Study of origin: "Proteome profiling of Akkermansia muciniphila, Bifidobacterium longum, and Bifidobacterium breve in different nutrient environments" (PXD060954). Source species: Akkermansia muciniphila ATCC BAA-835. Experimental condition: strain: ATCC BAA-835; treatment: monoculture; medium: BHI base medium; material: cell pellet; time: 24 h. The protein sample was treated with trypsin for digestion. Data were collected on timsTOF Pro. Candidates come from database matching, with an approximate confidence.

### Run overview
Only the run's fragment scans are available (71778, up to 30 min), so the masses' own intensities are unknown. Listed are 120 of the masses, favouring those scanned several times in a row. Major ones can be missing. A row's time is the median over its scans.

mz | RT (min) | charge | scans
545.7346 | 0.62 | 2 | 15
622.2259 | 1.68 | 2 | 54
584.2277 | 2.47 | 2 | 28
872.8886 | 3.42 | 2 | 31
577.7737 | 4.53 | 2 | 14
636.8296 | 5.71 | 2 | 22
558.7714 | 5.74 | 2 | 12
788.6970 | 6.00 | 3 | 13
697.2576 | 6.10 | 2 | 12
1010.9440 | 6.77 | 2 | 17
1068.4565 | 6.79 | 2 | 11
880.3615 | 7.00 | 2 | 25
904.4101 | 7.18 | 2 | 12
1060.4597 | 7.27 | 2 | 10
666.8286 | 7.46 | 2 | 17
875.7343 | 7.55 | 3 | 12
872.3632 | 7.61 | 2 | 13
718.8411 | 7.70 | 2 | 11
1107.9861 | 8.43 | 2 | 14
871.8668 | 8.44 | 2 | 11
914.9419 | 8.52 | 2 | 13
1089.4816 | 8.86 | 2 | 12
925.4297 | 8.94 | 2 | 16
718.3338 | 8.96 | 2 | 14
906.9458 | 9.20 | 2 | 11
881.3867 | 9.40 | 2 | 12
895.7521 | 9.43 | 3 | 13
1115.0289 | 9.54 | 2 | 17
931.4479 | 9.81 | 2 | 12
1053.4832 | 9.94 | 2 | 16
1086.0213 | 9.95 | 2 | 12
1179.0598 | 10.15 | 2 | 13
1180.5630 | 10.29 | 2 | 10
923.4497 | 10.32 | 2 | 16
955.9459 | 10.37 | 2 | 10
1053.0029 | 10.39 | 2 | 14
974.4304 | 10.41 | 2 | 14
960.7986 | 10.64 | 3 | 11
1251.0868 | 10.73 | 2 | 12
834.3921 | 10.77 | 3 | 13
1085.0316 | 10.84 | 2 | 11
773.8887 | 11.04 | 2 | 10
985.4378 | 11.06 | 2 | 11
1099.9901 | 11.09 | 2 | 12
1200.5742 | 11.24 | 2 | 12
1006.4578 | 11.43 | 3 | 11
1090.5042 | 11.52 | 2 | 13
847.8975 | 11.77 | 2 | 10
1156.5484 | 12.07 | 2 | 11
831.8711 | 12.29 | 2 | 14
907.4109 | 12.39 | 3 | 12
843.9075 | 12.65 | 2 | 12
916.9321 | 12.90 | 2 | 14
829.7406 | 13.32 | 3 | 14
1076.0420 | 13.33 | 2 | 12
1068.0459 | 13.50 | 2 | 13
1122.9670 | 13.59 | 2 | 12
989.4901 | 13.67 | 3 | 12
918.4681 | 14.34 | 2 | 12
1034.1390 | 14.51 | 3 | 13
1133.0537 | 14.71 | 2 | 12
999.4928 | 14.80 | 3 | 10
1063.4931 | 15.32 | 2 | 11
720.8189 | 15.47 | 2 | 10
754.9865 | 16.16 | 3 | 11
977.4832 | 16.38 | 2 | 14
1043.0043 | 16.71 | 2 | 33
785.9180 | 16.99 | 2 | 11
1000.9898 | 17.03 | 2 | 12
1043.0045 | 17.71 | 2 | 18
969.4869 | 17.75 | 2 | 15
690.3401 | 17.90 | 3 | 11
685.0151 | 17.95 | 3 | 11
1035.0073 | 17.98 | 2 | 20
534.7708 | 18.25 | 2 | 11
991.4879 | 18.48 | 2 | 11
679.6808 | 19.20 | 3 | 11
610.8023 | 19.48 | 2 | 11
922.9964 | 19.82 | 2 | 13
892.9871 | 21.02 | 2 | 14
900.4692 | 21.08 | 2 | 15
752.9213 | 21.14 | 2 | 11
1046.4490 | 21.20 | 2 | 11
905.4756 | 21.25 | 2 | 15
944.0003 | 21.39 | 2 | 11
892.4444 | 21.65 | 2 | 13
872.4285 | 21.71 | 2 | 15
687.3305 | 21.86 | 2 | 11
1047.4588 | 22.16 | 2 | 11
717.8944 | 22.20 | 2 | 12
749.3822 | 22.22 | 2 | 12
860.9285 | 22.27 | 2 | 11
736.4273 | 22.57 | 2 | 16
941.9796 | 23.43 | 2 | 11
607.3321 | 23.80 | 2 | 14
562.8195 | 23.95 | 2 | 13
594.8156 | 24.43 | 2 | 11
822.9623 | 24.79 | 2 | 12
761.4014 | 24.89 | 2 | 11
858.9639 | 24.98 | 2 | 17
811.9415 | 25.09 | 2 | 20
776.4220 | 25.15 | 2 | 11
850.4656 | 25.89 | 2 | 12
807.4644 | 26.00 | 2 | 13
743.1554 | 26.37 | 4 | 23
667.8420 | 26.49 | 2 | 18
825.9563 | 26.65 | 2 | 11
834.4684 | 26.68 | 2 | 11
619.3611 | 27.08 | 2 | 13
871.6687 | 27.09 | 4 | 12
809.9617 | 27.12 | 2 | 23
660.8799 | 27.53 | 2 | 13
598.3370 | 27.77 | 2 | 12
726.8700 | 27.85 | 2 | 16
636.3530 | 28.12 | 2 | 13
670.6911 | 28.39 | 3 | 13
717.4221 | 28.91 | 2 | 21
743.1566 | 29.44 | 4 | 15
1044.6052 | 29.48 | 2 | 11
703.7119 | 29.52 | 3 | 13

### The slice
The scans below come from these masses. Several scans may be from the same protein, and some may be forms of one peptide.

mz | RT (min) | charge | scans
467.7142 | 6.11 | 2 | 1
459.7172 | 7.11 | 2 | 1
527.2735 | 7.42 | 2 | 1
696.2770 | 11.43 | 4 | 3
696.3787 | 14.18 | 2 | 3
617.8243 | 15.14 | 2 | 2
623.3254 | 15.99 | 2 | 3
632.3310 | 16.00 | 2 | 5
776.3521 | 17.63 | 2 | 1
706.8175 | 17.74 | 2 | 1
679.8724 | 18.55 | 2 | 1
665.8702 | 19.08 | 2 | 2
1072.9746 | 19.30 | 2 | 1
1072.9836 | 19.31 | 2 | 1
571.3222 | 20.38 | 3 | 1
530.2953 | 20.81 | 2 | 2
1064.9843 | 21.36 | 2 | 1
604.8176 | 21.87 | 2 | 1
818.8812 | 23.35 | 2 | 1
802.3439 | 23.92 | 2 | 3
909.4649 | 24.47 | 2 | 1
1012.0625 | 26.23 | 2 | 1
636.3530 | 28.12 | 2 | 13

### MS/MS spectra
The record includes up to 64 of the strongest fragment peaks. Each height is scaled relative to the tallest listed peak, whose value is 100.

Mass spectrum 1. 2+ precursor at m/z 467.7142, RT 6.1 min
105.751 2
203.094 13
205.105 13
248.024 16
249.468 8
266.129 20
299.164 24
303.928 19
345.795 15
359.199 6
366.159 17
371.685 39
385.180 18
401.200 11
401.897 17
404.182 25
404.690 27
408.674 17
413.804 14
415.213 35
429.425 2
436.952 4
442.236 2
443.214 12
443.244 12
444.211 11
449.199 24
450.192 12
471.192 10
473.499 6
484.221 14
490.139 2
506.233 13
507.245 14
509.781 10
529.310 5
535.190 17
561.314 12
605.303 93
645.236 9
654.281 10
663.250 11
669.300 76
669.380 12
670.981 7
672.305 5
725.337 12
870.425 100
Peak labels: 359.20 [y3 +SPR], 506.23 [y4 +M[Oxidation]], 669.30 [y5 +Y], 266.13 [b3 +GAH], 663.25 [b6 +YM[Oxidation]S], 442.24 [y4-CH4SO], 605.30 [y5-CH4SO], 645.24 [b6-H2O]
Candidates: {"GAHYM[Oxidation]SPR": "99%"}
From: Dihydrolipoamide acetyltransferase component of pyruvate dehydrogenase complex (Amuc_0885, B2UQI3)

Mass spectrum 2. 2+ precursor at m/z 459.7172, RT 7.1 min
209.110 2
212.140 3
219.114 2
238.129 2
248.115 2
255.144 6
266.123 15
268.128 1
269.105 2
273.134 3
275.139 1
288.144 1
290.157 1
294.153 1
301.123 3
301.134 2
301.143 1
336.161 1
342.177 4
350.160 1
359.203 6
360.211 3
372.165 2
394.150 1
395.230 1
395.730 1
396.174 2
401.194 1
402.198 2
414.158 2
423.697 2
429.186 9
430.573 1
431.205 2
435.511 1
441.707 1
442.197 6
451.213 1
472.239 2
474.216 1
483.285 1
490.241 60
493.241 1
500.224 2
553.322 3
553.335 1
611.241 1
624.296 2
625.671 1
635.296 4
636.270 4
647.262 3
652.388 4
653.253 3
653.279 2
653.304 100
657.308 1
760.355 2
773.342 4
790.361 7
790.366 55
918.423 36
Relative to scan 1, this peptide measures about 15.99 Da lighter. The peaks in common include scan 1's b3 and y3. Shifted by that mass: that scan's b6 to 647.26, y4 to 490.24, y5 to 653.30.
Peak labels: 359.20 [y3 +SPR], 490.24 [y4 +M], 653.30 [y5 +Y], 790.37 [y6 +H], 431.21 [y7^2 +A], 266.12 [b3 +GAH], 429.19 [b4 +Y], 647.26 [b6 +MS], 255.14 [y2-NH3], 342.18 [y3-NH3], 472.24 [y4-H2O], 635.30 [y5-H2O], 636.27 [y5-NH3], 773.34 [y6-NH3], 248.12 [b3-H2O], 238.13 [a3], 401.19 [a4], 918.42 [prec], 372.17 [int. AHY]
Candidates: {"GAHYMSPR": "99%"}
From: Dihydrolipoamide acetyltransferase component of pyruvate dehydrogenase complex (Amuc_0885, B2UQI3)

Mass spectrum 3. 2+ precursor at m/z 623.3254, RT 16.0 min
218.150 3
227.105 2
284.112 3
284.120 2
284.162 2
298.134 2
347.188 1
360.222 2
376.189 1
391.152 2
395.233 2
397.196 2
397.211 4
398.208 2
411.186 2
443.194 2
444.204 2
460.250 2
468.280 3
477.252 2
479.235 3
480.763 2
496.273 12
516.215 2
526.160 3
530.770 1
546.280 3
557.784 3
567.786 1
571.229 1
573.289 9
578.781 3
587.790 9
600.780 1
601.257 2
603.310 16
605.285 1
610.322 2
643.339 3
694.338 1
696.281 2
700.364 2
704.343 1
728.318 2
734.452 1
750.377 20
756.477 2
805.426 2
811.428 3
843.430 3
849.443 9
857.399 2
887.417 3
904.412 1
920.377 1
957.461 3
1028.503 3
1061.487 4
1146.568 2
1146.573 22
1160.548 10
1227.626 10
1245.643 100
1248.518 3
Peak labels: 218.15 [y2 +AK], 360.22 [y4 +AA], 546.28 [y6 +AD], 603.31 [y7 +G], 750.38 [y8 +F], 849.44 [y9 +V], 1146.57 [y12 +IS[Dehydrated]D], 397.21 [b4], 496.27 [b5 +V], 643.34 [b6 +F], 700.36 [b7 +G], 957.46 [b10 +ADA], 1028.50 [b11 +A], 468.28 [a5], 1245.64 [prec]
Candidates: {"VIS[Dehydrated]DVFGADAAAK": "50%", "VISD[Dehydrated]VFGADAAAK": "35%"}
Too few site-determining ions to place the modification firmly.
From: Triosephosphate isomerase (tpiA, B2UP29)

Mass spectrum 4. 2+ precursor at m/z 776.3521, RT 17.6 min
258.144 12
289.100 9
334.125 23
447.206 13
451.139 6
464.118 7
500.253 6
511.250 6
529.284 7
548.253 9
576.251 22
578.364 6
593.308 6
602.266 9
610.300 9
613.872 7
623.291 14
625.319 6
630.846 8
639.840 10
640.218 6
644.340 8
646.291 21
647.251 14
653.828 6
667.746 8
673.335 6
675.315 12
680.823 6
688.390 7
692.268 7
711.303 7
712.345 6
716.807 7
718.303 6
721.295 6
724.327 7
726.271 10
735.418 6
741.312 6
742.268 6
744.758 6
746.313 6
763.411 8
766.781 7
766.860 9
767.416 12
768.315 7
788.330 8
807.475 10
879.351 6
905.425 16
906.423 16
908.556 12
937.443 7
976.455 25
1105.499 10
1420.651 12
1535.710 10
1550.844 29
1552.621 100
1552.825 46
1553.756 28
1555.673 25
Peak labels: 905.43 [y7], 976.46 [y8 +A], 1105.50 [y9 +E], 675.32 [y11^2 +MI], 1420.65 [y12 +A], 334.13 [b3 +MAM], 447.21 [b4 +I], 576.25 [b5 +E], 548.25 [a5], 906.42 [y7 13C]
Candidates: {"MAMIEATEEEIER": "99%"}
From: Dihydrolipoamide acetyltransferase component of pyruvate dehydrogenase complex (Amuc_0885, B2UQI3)

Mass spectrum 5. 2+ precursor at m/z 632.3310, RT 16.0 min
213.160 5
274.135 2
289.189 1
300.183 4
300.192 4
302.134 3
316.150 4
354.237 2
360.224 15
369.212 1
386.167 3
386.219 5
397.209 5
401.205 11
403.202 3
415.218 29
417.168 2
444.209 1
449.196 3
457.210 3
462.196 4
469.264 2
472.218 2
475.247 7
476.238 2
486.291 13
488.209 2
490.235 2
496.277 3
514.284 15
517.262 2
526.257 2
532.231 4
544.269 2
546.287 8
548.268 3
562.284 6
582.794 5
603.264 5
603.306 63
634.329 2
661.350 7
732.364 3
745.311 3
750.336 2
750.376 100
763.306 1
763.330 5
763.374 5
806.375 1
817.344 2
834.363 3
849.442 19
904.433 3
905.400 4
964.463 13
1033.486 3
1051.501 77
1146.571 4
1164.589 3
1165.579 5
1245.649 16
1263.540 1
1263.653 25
Peak labels: 289.19 [y3 +AAK], 360.22 [y4 +A], 475.25 [y5 +D], 546.29 [y6 +A], 603.31 [y7 +G], 750.38 [y8 +F], 849.44 [y9 +V], 964.46 [y10 +D], 1051.50 [y11 +S], 526.26 [y11^2], 1164.59 [y12 +I], 582.79 [y12^2], 213.16 [b2 +VI], 300.19 [b3 +S], 415.22 [b4 +D], 514.28 [b5 +V], 661.35 [b6 +F], 904.43 [b9 +GAD], 732.36 [y8-H2O], 1033.49 [y11-H2O], 1146.57 [y12-H2O], 397.21 [b4-H2O], 496.28 [b5-H2O], 486.29 [a5], 1263.65 [prec], 302.13 [int. SDV], 316.15 [int. ISD]
Candidates: {"VISDVFGADAAAK": "99%"}
From: Triosephosphate isomerase (tpiA, B2UP29)

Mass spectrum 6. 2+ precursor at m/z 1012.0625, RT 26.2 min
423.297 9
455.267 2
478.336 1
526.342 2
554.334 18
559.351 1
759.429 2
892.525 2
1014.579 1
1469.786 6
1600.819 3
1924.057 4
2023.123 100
Peak labels: 559.35 [y5], 759.43 [y7 +AE], 1469.79 [y14], 1600.82 [y15 +M], 1924.06 [y18 +PIL], 423.30 [b4], 554.33 [b5 +M], 892.53 [b8 +PQL], 526.34 [a5], 2023.12 [prec], 455.27 [int. PILM]
Candidates: {"VPILMPQLGDSIAEATVLR": "90%"}
From: Dihydrolipoamide acetyltransferase component of pyruvate dehydrogenase complex (Amuc_0885, B2UQI3)

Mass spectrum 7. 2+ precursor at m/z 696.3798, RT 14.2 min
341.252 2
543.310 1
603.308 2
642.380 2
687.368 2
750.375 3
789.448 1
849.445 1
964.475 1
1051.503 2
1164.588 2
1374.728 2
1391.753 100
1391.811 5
Against scan 5, the neutral mass is about 128.10 Da heavier. Recurring here: that scan's y7, y8, y9, y10, y11 and y12. Moved by the same mass: that scan's b2 to 341.25 (b3 here), b4 to 543.31 (b5 here), b5 to 642.38 (b6 here), b6 to 789.45 (b7 here).
Peak labels: 603.31 [y7], 750.38 [y8 +F], 849.45 [y9 +V], 964.48 [y10 +D], 1051.50 [y11 +S], 1164.59 [y12 +I], 341.25 [b3 +KVI], 543.31 [b5 +SD], 642.38 [b6 +V], 789.45 [b7 +F], 687.37 [prec-H2O^2], 1391.75 [prec]
Candidates: {"KVISDVFGADAAAK": "90%"}
From: Triosephosphate isomerase (tpiA, B2UP29)

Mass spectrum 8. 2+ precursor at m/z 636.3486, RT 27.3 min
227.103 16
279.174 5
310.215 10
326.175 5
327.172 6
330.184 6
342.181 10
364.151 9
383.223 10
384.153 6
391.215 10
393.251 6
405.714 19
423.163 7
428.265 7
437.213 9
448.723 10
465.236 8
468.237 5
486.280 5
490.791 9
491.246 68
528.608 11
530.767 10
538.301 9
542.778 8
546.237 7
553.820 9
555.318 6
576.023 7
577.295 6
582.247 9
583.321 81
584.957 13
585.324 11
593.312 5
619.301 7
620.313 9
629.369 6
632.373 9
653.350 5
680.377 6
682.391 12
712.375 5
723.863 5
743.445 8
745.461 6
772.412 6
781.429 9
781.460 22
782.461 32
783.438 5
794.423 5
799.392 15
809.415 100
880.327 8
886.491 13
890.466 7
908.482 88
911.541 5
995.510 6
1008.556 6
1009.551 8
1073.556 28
Peak labels: no assignments
Candidates: no confident match

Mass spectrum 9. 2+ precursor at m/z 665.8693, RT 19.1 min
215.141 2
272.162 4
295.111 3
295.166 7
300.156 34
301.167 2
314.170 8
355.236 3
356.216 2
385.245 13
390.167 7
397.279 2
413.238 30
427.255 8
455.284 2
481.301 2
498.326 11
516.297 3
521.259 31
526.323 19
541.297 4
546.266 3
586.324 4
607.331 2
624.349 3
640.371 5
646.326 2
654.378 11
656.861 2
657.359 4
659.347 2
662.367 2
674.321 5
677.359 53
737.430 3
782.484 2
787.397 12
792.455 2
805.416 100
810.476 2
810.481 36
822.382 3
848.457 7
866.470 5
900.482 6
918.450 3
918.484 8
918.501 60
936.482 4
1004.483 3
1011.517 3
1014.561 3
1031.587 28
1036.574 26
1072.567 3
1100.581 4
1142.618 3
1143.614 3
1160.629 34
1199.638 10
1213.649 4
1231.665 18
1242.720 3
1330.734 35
Peak labels: 295.17 [y2 +YL], 521.26 [y4 +PE], 677.36 [y5 +R], 805.42 [y6 +Q], 918.50 [y7 +L], 1031.59 [y8 +L], 516.30 [y8^2], 1160.63 [y9 +E], 1231.67 [y10 +A], 300.16 [b3 +VAE], 413.24 [b4 +L], 526.32 [b5 +L], 654.38 [b6 +Q], 810.48 [b7 +R], 1036.57 [b9 +PE], 1199.64 [b10 +Y], 659.35 [y5-H2O], 900.48 [y7-H2O], 1014.56 [y8-NH3], 1142.62 [y9-H2O], 1213.65 [y10-H2O], 607.33 [y10-H2O^2], 272.16 [a3], 385.25 [a4], 498.33 [a5], 782.48 [a7], 656.86 [prec-H2O^2], 657.36 [prec-NH3^2], 1330.73 [prec], 314.17 [int. AEL], 356.22 [int. ELL], 390.17 [int. PEY], 427.26 [int. AELL], 546.27 [int. RPEY], 1143.61 [y9-H2O 13C]
Candidates: {"VAELLQRPEYL": "99%"}
From: Dihydrolipoamide acetyltransferase component of pyruvate dehydrogenase complex (Amuc_0885, B2UQI3)

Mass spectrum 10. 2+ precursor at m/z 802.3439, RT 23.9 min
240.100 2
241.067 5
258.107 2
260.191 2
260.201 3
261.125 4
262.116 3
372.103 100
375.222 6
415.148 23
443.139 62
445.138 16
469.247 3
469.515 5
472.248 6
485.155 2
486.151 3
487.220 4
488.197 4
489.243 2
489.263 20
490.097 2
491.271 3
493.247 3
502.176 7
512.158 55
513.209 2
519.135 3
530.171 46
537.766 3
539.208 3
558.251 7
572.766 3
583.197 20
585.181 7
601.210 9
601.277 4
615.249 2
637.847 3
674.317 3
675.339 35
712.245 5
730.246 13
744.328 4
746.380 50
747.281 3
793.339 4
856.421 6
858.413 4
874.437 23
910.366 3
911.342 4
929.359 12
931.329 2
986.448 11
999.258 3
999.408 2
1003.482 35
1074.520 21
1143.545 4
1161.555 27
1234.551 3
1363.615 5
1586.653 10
Peak labels: no assignments
Candidates: no peptide assigned

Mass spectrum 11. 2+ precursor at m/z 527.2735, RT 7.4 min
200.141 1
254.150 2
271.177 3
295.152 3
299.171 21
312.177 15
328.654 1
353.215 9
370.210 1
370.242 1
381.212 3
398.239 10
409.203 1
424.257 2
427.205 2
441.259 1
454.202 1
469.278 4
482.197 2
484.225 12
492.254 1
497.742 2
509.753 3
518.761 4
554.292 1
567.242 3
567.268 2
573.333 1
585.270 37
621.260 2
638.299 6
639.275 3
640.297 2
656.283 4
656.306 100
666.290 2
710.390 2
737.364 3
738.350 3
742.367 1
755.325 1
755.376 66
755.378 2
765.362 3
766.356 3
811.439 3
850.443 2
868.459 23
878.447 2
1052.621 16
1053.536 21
Peak labels: 312.18 [y2 +HR], 427.21 [y3 +D], 484.23 [y4 +G], 585.27 [y5 +T], 656.31 [y6 +A], 328.65 [y6^2], 755.38 [y7 +V], 868.46 [y8 +I], 299.17 [b3 +ANI], 398.24 [b4 +V], 469.28 [b5 +A], 742.37 [b8 +TGD], 295.15 [y2-NH3], 567.27 [y5-H2O], 638.30 [y6-H2O], 639.28 [y6-NH3], 737.36 [y7-H2O], 738.35 [y7-NH3], 850.44 [y8-H2O], 381.21 [b4-NH3], 271.18 [a3], 370.24 [a4], 518.76 [prec-NH3^2], 1053.54 [prec]
Candidates: {"ANIVATGDHR": "99%"}
From: Dihydrolipoamide acetyltransferase component of pyruvate dehydrogenase complex (Amuc_0885, B2UQI3)

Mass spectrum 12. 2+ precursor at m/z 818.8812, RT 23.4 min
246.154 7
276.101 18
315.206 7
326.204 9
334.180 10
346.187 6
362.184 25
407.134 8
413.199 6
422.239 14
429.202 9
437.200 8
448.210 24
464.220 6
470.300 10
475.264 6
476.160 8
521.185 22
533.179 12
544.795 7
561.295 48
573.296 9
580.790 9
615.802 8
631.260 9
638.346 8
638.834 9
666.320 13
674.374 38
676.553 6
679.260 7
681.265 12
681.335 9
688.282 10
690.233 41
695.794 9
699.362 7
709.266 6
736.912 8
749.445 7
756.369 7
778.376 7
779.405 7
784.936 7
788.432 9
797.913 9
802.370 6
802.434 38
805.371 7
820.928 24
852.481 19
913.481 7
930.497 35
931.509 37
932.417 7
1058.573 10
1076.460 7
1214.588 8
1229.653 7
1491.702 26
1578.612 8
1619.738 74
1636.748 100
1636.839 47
Peak labels: 246.15 [y2 +AR], 448.21 [y4 +SD], 561.30 [y5 +L], 674.37 [y6 +L], 802.43 [y7 +Q], 930.50 [y8 +Q], 615.80 [y10^2 +NW], 681.34 [y11^2 +M], 276.10 [b3 +SGM], 407.13 [b4 +M], 521.19 [b5 +N], 1076.46 [b9], 913.48 [y8-NH3], 690.23 [b6-NH3], 1636.75 [prec]
Candidates: {"SGMMNWQQLLSDAR": "99%"}
From: Deoxyguanosinetriphosphate triphosphohydrolase (dgt, A0A6N2S9T7)

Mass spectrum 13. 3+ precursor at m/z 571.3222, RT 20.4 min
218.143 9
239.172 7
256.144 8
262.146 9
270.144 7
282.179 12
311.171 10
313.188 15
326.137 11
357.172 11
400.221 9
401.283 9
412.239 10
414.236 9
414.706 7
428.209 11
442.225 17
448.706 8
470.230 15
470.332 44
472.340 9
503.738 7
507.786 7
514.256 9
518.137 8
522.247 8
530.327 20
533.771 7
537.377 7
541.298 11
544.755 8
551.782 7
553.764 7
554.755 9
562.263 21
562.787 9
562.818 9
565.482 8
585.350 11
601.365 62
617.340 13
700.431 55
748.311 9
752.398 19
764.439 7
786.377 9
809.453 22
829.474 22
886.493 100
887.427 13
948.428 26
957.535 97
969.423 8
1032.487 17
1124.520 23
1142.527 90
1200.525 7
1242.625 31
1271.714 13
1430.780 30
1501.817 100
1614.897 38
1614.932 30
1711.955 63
Peak labels: 470.33 [y4], 1430.78 [y13], 1501.82 [y14 +A], 1614.90 [y15 +L], 282.18 [b3 +PLA], 1242.63 [b12], 1711.96 [prec]
Candidates: {"PLASAGRPVFMDPLIK": "35%"}
From: Dihydrolipoamide acetyltransferase component of pyruvate dehydrogenase complex (Amuc_0885, B2UQI3), if the peptide is right

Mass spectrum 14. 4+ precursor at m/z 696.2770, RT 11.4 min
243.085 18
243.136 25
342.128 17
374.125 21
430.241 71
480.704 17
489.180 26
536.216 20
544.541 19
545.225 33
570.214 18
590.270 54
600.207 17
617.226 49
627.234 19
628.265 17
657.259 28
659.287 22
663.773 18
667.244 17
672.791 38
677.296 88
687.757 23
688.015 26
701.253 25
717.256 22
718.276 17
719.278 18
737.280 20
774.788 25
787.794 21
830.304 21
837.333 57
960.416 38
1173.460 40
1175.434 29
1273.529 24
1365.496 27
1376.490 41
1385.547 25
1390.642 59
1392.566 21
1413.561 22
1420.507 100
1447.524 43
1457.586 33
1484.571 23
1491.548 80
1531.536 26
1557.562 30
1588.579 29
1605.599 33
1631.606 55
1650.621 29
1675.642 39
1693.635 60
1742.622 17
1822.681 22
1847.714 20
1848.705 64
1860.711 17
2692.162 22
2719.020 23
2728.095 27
Peak labels: no assignments
Candidates: none found

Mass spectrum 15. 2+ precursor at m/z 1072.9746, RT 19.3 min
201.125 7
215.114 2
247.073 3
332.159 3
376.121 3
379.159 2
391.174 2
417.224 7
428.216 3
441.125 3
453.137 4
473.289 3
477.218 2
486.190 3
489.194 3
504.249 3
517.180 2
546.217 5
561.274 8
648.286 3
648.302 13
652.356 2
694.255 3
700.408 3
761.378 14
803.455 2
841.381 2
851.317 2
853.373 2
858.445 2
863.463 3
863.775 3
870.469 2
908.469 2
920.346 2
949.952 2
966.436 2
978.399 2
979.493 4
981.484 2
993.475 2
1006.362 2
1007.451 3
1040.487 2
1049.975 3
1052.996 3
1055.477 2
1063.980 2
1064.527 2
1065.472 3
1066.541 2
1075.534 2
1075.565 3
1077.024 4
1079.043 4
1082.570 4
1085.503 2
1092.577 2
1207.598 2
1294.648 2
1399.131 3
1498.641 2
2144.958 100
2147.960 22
Peak labels: 417.22 [y5], 504.25 [y6 +S], 561.27 [y7 +G], 648.30 [y8 +S], 761.38 [y9 +I], 908.47 [y10 +F], 979.49 [y11 +A], 1092.58 [y12 +I], 1207.60 [y13 +D], 1294.65 [y14 +S], 949.95 [y20^2], 1007.45 [y21^2 +D], 247.07 [b2 +MD], 376.12 [b3 +E], 489.19 [b4 +L], 546.22 [b5 +G], 851.32 [b8 +M[Oxidation]SA], 215.11 [y2-NH3], 1075.57 [y12-NH3], 920.35 [b9-H2O], 1063.98 [prec-H2O^2], 2144.96 [prec]
Candidates: {"MDELGM[Oxidation]SASDIAFISGSGAGGR": "90%"}
From: Dihydrolipoamide acetyltransferase component of pyruvate dehydrogenase complex (Amuc_0885, B2UQI3)

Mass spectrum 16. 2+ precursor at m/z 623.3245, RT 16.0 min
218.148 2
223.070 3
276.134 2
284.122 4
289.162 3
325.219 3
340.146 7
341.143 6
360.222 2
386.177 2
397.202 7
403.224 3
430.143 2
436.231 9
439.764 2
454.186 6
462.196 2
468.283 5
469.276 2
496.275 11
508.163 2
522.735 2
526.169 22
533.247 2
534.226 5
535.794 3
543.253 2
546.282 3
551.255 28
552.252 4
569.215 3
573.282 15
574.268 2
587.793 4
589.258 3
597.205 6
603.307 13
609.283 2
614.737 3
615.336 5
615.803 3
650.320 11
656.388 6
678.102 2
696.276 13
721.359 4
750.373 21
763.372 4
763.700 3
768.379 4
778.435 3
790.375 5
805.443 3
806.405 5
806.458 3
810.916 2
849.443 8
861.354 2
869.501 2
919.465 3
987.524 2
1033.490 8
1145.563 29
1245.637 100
Compared with scan 5, the neutral mass is about 18.01 Da lighter. The peaks in common include that scan's y4, y6, y7, y8 and y9. Shifted by that mass: scan 5's b4 to 397.20, b5 to 496.28, y11 to 1033.49.
Peak labels: 218.15 [y2 +AK], 360.22 [y4 +AA], 546.28 [y6 +AD], 603.31 [y7 +G], 750.37 [y8 +F], 849.44 [y9 +V], 1033.49 [y11 +S[Dehydrated]D], 397.20 [b4], 496.28 [b5 +V], 468.28 [a5], 1245.64 [prec]
Candidates: {"VIS[Dehydrated]DVFGADAAAK": "50%", "VISD[Dehydrated]VFGADAAAK": "40%"}
Too few site-determining ions to place the modification firmly.
From: Triosephosphate isomerase (tpiA, B2UP29)

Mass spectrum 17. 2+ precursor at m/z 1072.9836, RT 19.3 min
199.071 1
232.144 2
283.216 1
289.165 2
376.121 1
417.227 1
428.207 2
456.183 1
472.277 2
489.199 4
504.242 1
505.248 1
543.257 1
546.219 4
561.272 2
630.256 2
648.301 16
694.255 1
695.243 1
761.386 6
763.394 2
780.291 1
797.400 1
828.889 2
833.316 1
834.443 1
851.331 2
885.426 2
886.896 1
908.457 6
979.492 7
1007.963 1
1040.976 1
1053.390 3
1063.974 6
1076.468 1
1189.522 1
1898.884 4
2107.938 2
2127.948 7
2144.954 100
Same precursor as scan 15 and at about the same time. Shared peaks include that scan's b5, b8, y5, y7, y8, y9, y10 and y11.
Peak labels: 232.14 [y2 +GR], 289.17 [y3 +G], 417.23 [y5 +GA], 561.27 [y7 +GS], 648.30 [y8 +S], 761.39 [y9 +I], 908.46 [y10 +F], 979.49 [y11 +A], 828.89 [y18^2], 885.43 [y19^2 +L], 1898.88 [y20 +E], 376.12 [b3 +MDE], 489.20 [b4 +L], 546.22 [b5 +G], 780.29 [b7 +M[Oxidation]S], 851.33 [b8 +A], 1053.39 [b10 +SD], 543.26 [y7-H2O], 833.32 [b8-H2O], 1040.98 [prec-CH4SO^2], 1063.97 [prec-H2O^2], 2144.95 [prec]
Candidates: {"MDELGM[Oxidation]SASDIAFISGSGAGGR": "99%"}
From: Dihydrolipoamide acetyltransferase component of pyruvate dehydrogenase complex (Amuc_0885, B2UQI3)

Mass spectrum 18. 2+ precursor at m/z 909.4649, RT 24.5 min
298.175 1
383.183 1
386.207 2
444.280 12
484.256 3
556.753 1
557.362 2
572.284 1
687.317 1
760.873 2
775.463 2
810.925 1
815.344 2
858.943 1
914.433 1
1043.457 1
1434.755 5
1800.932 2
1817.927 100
Peak labels: 444.28 [y4], 557.36 [y5 +I], 775.46 [y7 +AF], 760.87 [y13^2], 858.94 [y15^2 +PV], 298.18 [b3 +TPV], 484.26 [b4 +W], 815.34 [b7 +SDE], 914.43 [b8 +V], 1043.46 [b9 +E], 1817.93 [prec]
Candidates: {"TPVWSDEVEAFIPISK": "99%"}
From: Dihydrolipoamide acetyltransferase component of pyruvate dehydrogenase complex (Amuc_0885, B2UQI3)

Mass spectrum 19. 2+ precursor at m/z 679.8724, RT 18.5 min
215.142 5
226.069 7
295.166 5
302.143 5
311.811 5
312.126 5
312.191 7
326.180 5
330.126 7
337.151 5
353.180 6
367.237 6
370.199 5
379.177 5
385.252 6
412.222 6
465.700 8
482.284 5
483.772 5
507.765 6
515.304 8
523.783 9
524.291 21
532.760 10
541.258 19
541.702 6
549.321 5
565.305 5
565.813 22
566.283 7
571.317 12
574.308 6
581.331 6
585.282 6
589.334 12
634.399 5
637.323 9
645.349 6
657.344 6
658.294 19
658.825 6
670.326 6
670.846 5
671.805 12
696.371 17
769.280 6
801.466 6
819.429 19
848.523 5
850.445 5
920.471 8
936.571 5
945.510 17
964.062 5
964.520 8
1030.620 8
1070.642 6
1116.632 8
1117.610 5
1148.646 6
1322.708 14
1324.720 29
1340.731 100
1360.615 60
Peak labels: 295.17 [y2 +LY], 515.30 [y9^2], 1116.63 [y10 +S], 696.37 [b6], 850.45 [b8 +PG], 589.33 [b11^2 +ITL], 645.35 [y6-H2O], 312.13 [b3-H2O], 945.51 [b9-H2O], 523.78 [b10-H2O^2], 302.14 [a3]
Candidates: {"QNSPLRPGITLY": "99%"}
From: Dihydrolipoamide acetyltransferase component of pyruvate dehydrogenase complex (Amuc_0885, B2UQI3)

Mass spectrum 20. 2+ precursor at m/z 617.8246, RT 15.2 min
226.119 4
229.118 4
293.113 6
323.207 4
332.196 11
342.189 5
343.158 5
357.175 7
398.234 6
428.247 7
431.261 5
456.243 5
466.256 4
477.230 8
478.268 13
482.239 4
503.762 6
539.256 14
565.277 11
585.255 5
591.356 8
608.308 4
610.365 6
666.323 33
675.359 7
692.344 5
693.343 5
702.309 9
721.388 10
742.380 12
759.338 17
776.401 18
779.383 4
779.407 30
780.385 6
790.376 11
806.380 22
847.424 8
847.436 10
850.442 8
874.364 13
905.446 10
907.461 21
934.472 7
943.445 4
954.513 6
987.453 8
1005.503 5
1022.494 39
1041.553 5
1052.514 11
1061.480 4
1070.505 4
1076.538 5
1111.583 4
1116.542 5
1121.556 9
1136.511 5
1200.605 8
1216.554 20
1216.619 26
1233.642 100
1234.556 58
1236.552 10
Peak labels: no assignments
Candidates: none found

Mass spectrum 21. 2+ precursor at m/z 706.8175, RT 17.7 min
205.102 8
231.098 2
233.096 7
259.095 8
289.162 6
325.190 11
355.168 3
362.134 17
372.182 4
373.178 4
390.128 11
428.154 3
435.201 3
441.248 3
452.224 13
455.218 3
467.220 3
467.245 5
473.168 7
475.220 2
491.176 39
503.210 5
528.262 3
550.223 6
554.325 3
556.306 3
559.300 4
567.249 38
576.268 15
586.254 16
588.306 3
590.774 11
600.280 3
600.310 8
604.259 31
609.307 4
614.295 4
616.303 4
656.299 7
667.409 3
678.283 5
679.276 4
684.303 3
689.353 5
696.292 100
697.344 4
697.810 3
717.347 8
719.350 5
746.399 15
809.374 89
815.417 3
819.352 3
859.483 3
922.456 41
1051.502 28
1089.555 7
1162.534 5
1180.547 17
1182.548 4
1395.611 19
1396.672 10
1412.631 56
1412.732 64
Peak labels: 289.16 [y2 +NR], 452.22 [y3 +Y], 567.25 [y4 +D], 696.29 [y5 +E], 809.37 [y6 +L], 922.46 [y7 +L], 1051.50 [y8 +E], 1180.55 [y9 +E], 590.77 [y9^2], 656.30 [y10^2 +M], 233.10 [b2 +TM], 362.13 [b3 +E], 491.18 [b4 +E], 604.26 [b5 +L], 717.35 [b6 +L], 435.20 [y3-NH3], 550.22 [y4-NH3], 678.28 [y5-H2O], 679.28 [y5-NH3], 1162.53 [y9-H2O], 473.17 [b4-H2O], 586.25 [b5-H2O], 205.10 [a2], 576.27 [a5], 689.35 [a6], 697.81 [prec-H2O^2], 1412.63 [prec]
Candidates: {"TMEELLEDYNR": "99%"}
From: Dihydrolipoamide acetyltransferase component of pyruvate dehydrogenase complex (Amuc_0885, B2UQI3)
Probably co-isolated: AAAINIIPTTTGAAK, 2+, precursor 706.91. Ions: 554.33 [b6], 667.41 [b7], 746.40 [y8], 859.48 [y9]

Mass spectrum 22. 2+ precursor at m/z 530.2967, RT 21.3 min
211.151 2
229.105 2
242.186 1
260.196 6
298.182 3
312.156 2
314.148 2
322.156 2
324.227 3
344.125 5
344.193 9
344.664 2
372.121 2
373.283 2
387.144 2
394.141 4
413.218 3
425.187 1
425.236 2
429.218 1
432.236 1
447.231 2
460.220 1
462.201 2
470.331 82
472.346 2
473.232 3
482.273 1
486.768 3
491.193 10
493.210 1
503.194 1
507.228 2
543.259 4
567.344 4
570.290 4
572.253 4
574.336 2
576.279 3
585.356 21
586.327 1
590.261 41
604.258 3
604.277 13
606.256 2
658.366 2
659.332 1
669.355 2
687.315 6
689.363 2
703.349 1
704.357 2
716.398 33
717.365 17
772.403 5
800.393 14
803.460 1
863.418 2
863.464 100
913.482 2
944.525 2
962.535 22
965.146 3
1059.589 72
Peak labels: 260.20 [y2 +IK], 373.28 [y3 +L], 470.33 [y4 +P], 585.36 [y5 +D], 716.40 [y6 +M], 863.46 [y7 +F], 432.24 [y7^2], 962.54 [y8 +V], 344.19 [b3 +PVF], 590.26 [b5 +MD], 687.32 [b6 +P], 800.39 [b7 +L], 913.48 [b8 +I], 242.19 [y2-H2O], 567.34 [y5-H2O], 944.53 [y8-H2O], 572.25 [b5-H2O], 772.40 [a7], 1059.59 [prec], 324.23 [int. PLI], 344.13 [int. MDP], 394.14 [int. FMD], 491.19 [int. FMDP], 493.21 [int. VFMD]
Candidates: {"PVFMDPLIK": "99%"}
From: Dihydrolipoamide acetyltransferase component of pyruvate dehydrogenase complex (Amuc_0885, B2UQI3)

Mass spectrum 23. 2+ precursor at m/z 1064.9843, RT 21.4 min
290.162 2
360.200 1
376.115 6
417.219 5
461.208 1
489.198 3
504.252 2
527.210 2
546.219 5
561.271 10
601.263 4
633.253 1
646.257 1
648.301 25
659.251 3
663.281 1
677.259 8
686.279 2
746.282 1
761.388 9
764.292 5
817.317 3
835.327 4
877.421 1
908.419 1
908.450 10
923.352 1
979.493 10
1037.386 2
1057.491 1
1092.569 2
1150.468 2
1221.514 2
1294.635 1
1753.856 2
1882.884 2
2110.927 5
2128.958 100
Against scan 15, the neutral mass is about 15.98 Da lighter. The peaks in common include that scan's y6, y7, y8, y9, y10, y11, y12 and y14. Shifted by that mass: scan 15's b8 to 835.33.
Peak labels: 360.20 [y4], 417.22 [y5 +G], 504.25 [y6 +S], 561.27 [y7 +G], 648.30 [y8 +S], 761.39 [y9 +I], 908.45 [y10 +F], 979.49 [y11 +A], 1092.57 [y12 +I], 1294.64 [y14 +SD], 1753.86 [y19], 877.42 [y19^2], 1882.88 [y20 +E], 376.12 [b3 +MDE], 489.20 [b4 +L], 546.22 [b5 +G], 677.26 [b6 +M], 764.29 [b7 +S], 835.33 [b8 +A], 1037.39 [b10 +SD], 1150.47 [b11 +I], 1221.51 [b12 +A], 659.25 [b6-H2O], 746.28 [b7-H2O], 817.32 [b8-H2O], 2128.96 [prec]
Candidates: {"MDELGMSASDIAFISGSGAGGR": "99%"}
From: Dihydrolipoamide acetyltransferase component of pyruvate dehydrogenase complex (Amuc_0885, B2UQI3)

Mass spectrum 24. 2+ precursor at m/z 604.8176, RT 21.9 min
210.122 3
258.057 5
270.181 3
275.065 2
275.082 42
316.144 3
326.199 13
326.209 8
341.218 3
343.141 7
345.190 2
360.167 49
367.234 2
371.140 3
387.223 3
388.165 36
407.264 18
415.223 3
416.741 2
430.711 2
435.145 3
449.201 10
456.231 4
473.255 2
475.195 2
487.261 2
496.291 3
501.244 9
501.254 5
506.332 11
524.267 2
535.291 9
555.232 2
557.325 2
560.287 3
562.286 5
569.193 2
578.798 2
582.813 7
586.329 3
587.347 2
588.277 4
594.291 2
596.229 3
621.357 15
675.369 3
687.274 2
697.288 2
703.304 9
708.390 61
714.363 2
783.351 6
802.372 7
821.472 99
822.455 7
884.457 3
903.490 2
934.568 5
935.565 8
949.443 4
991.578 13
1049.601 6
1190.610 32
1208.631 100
Peak labels: 407.26 [y3 +FIK], 506.33 [y4 +V], 621.36 [y5 +D], 708.39 [y6 +S], 821.47 [y7 +L], 934.57 [y8 +I], 991.58 [y9 +G], 496.29 [y9^2], 275.08 [b3 +C[Carbamidomethyl]GG], 388.17 [b4 +I], 501.24 [b5 +L], 588.28 [b6 +S], 703.30 [b7 +D], 802.37 [b8 +V], 949.44 [b9 +F], 360.17 [a4], 473.26 [a5], 560.29 [a6], 1208.63 [prec], 341.22 [int. GGIL], 449.20 [int. SDVF]
Candidates: {"C[Carbamidomethyl]GGILSDVFIK": "99%"}
From: Dihydrolipoamide acetyltransferase component of pyruvate dehydrogenase complex (Amuc_0885, B2UQI3)

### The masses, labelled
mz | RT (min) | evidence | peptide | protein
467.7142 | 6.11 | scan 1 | GAHYM[Oxidation]SPR | Dihydrolipoamide acetyltransferase component of pyruvate dehydrogenase complex (B2UQI3)
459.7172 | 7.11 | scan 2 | GAHYMSPR | Dihydrolipoamide acetyltransferase component of pyruvate dehydrogenase complex (B2UQI3)
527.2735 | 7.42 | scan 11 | ANIVATGDHR | Dihydrolipoamide acetyltransferase component of pyruvate dehydrogenase complex (B2UQI3)
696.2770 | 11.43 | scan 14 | unassigned | -
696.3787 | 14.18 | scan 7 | KVISDVFGADAAAK | tpiA
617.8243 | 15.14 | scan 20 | unassigned | -
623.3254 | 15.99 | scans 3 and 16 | VIS[Dehydrated]DVFGADAAAK (site uncertain) | tpiA
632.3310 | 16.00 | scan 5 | VISDVFGADAAAK | tpiA
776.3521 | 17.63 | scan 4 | MAMIEATEEEIER | Dihydrolipoamide acetyltransferase component of pyruvate dehydrogenase complex (B2UQI3)
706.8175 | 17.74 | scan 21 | TMEELLEDYNR | Dihydrolipoamide acetyltransferase component of pyruvate dehydrogenase complex (B2UQI3)
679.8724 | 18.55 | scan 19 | QNSPLRPGITLY | Dihydrolipoamide acetyltransferase component of pyruvate dehydrogenase complex (B2UQI3)
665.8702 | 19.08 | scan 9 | VAELLQRPEYL | Dihydrolipoamide acetyltransferase component of pyruvate dehydrogenase complex (B2UQI3)
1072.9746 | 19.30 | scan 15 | MDELGM[Oxidation]SASDIAFISGSGAGGR | Dihydrolipoamide acetyltransferase component of pyruvate dehydrogenase complex (B2UQI3)
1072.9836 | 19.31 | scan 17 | MDELGM[Oxidation]SASDIAFISGSGAGGR | Dihydrolipoamide acetyltransferase component of pyruvate dehydrogenase complex (B2UQI3)
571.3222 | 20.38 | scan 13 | PLASAGRPVFMDPLIK (only a guess) | Dihydrolipoamide acetyltransferase component of pyruvate dehydrogenase complex (B2UQI3), if the peptide is right
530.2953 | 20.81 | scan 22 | PVFMDPLIK | Dihydrolipoamide acetyltransferase component of pyruvate dehydrogenase complex (B2UQI3)
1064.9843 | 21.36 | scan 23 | MDELGMSASDIAFISGSGAGGR | Dihydrolipoamide acetyltransferase component of pyruvate dehydrogenase complex (B2UQI3)
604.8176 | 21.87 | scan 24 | C[Carbamidomethyl]GGILSDVFIK | Dihydrolipoamide acetyltransferase component of pyruvate dehydrogenase complex (B2UQI3)
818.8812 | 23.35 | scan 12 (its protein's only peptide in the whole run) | SGMMNWQQLLSDAR | dgt (rests on one peptide)
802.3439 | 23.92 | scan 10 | unassigned | -
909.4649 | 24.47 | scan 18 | TPVWSDEVEAFIPISK | Dihydrolipoamide acetyltransferase component of pyruvate dehydrogenase complex (B2UQI3)
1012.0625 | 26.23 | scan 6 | VPILMPQLGDSIAEATVLR | Dihydrolipoamide acetyltransferase component of pyruvate dehydrogenase complex (B2UQI3)
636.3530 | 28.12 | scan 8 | unassigned | -

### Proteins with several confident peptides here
- Scans 1, 2, 4, 6, 9, 11, 15, 17, 18, 19, 21, 22, 23 and 24: 11 peptides of Dihydrolipoamide acetyltransferase component of pyruvate dehydrogenase complex (Amuc_0885, B2UQI3). These scans cover residues 4-22, 53-63, 74-86, 157-164, 169-190, 236-244, 247-258, 312-322, 375-400 and 414-424 of its 424 residues. Scan 13 may belong here too.
- Scans 3, 5, 7 and 16: 2 peptides of Triosephosphate isomerase (tpiA, B2UP29). These scans cover residues 195-208 of its 254 residues.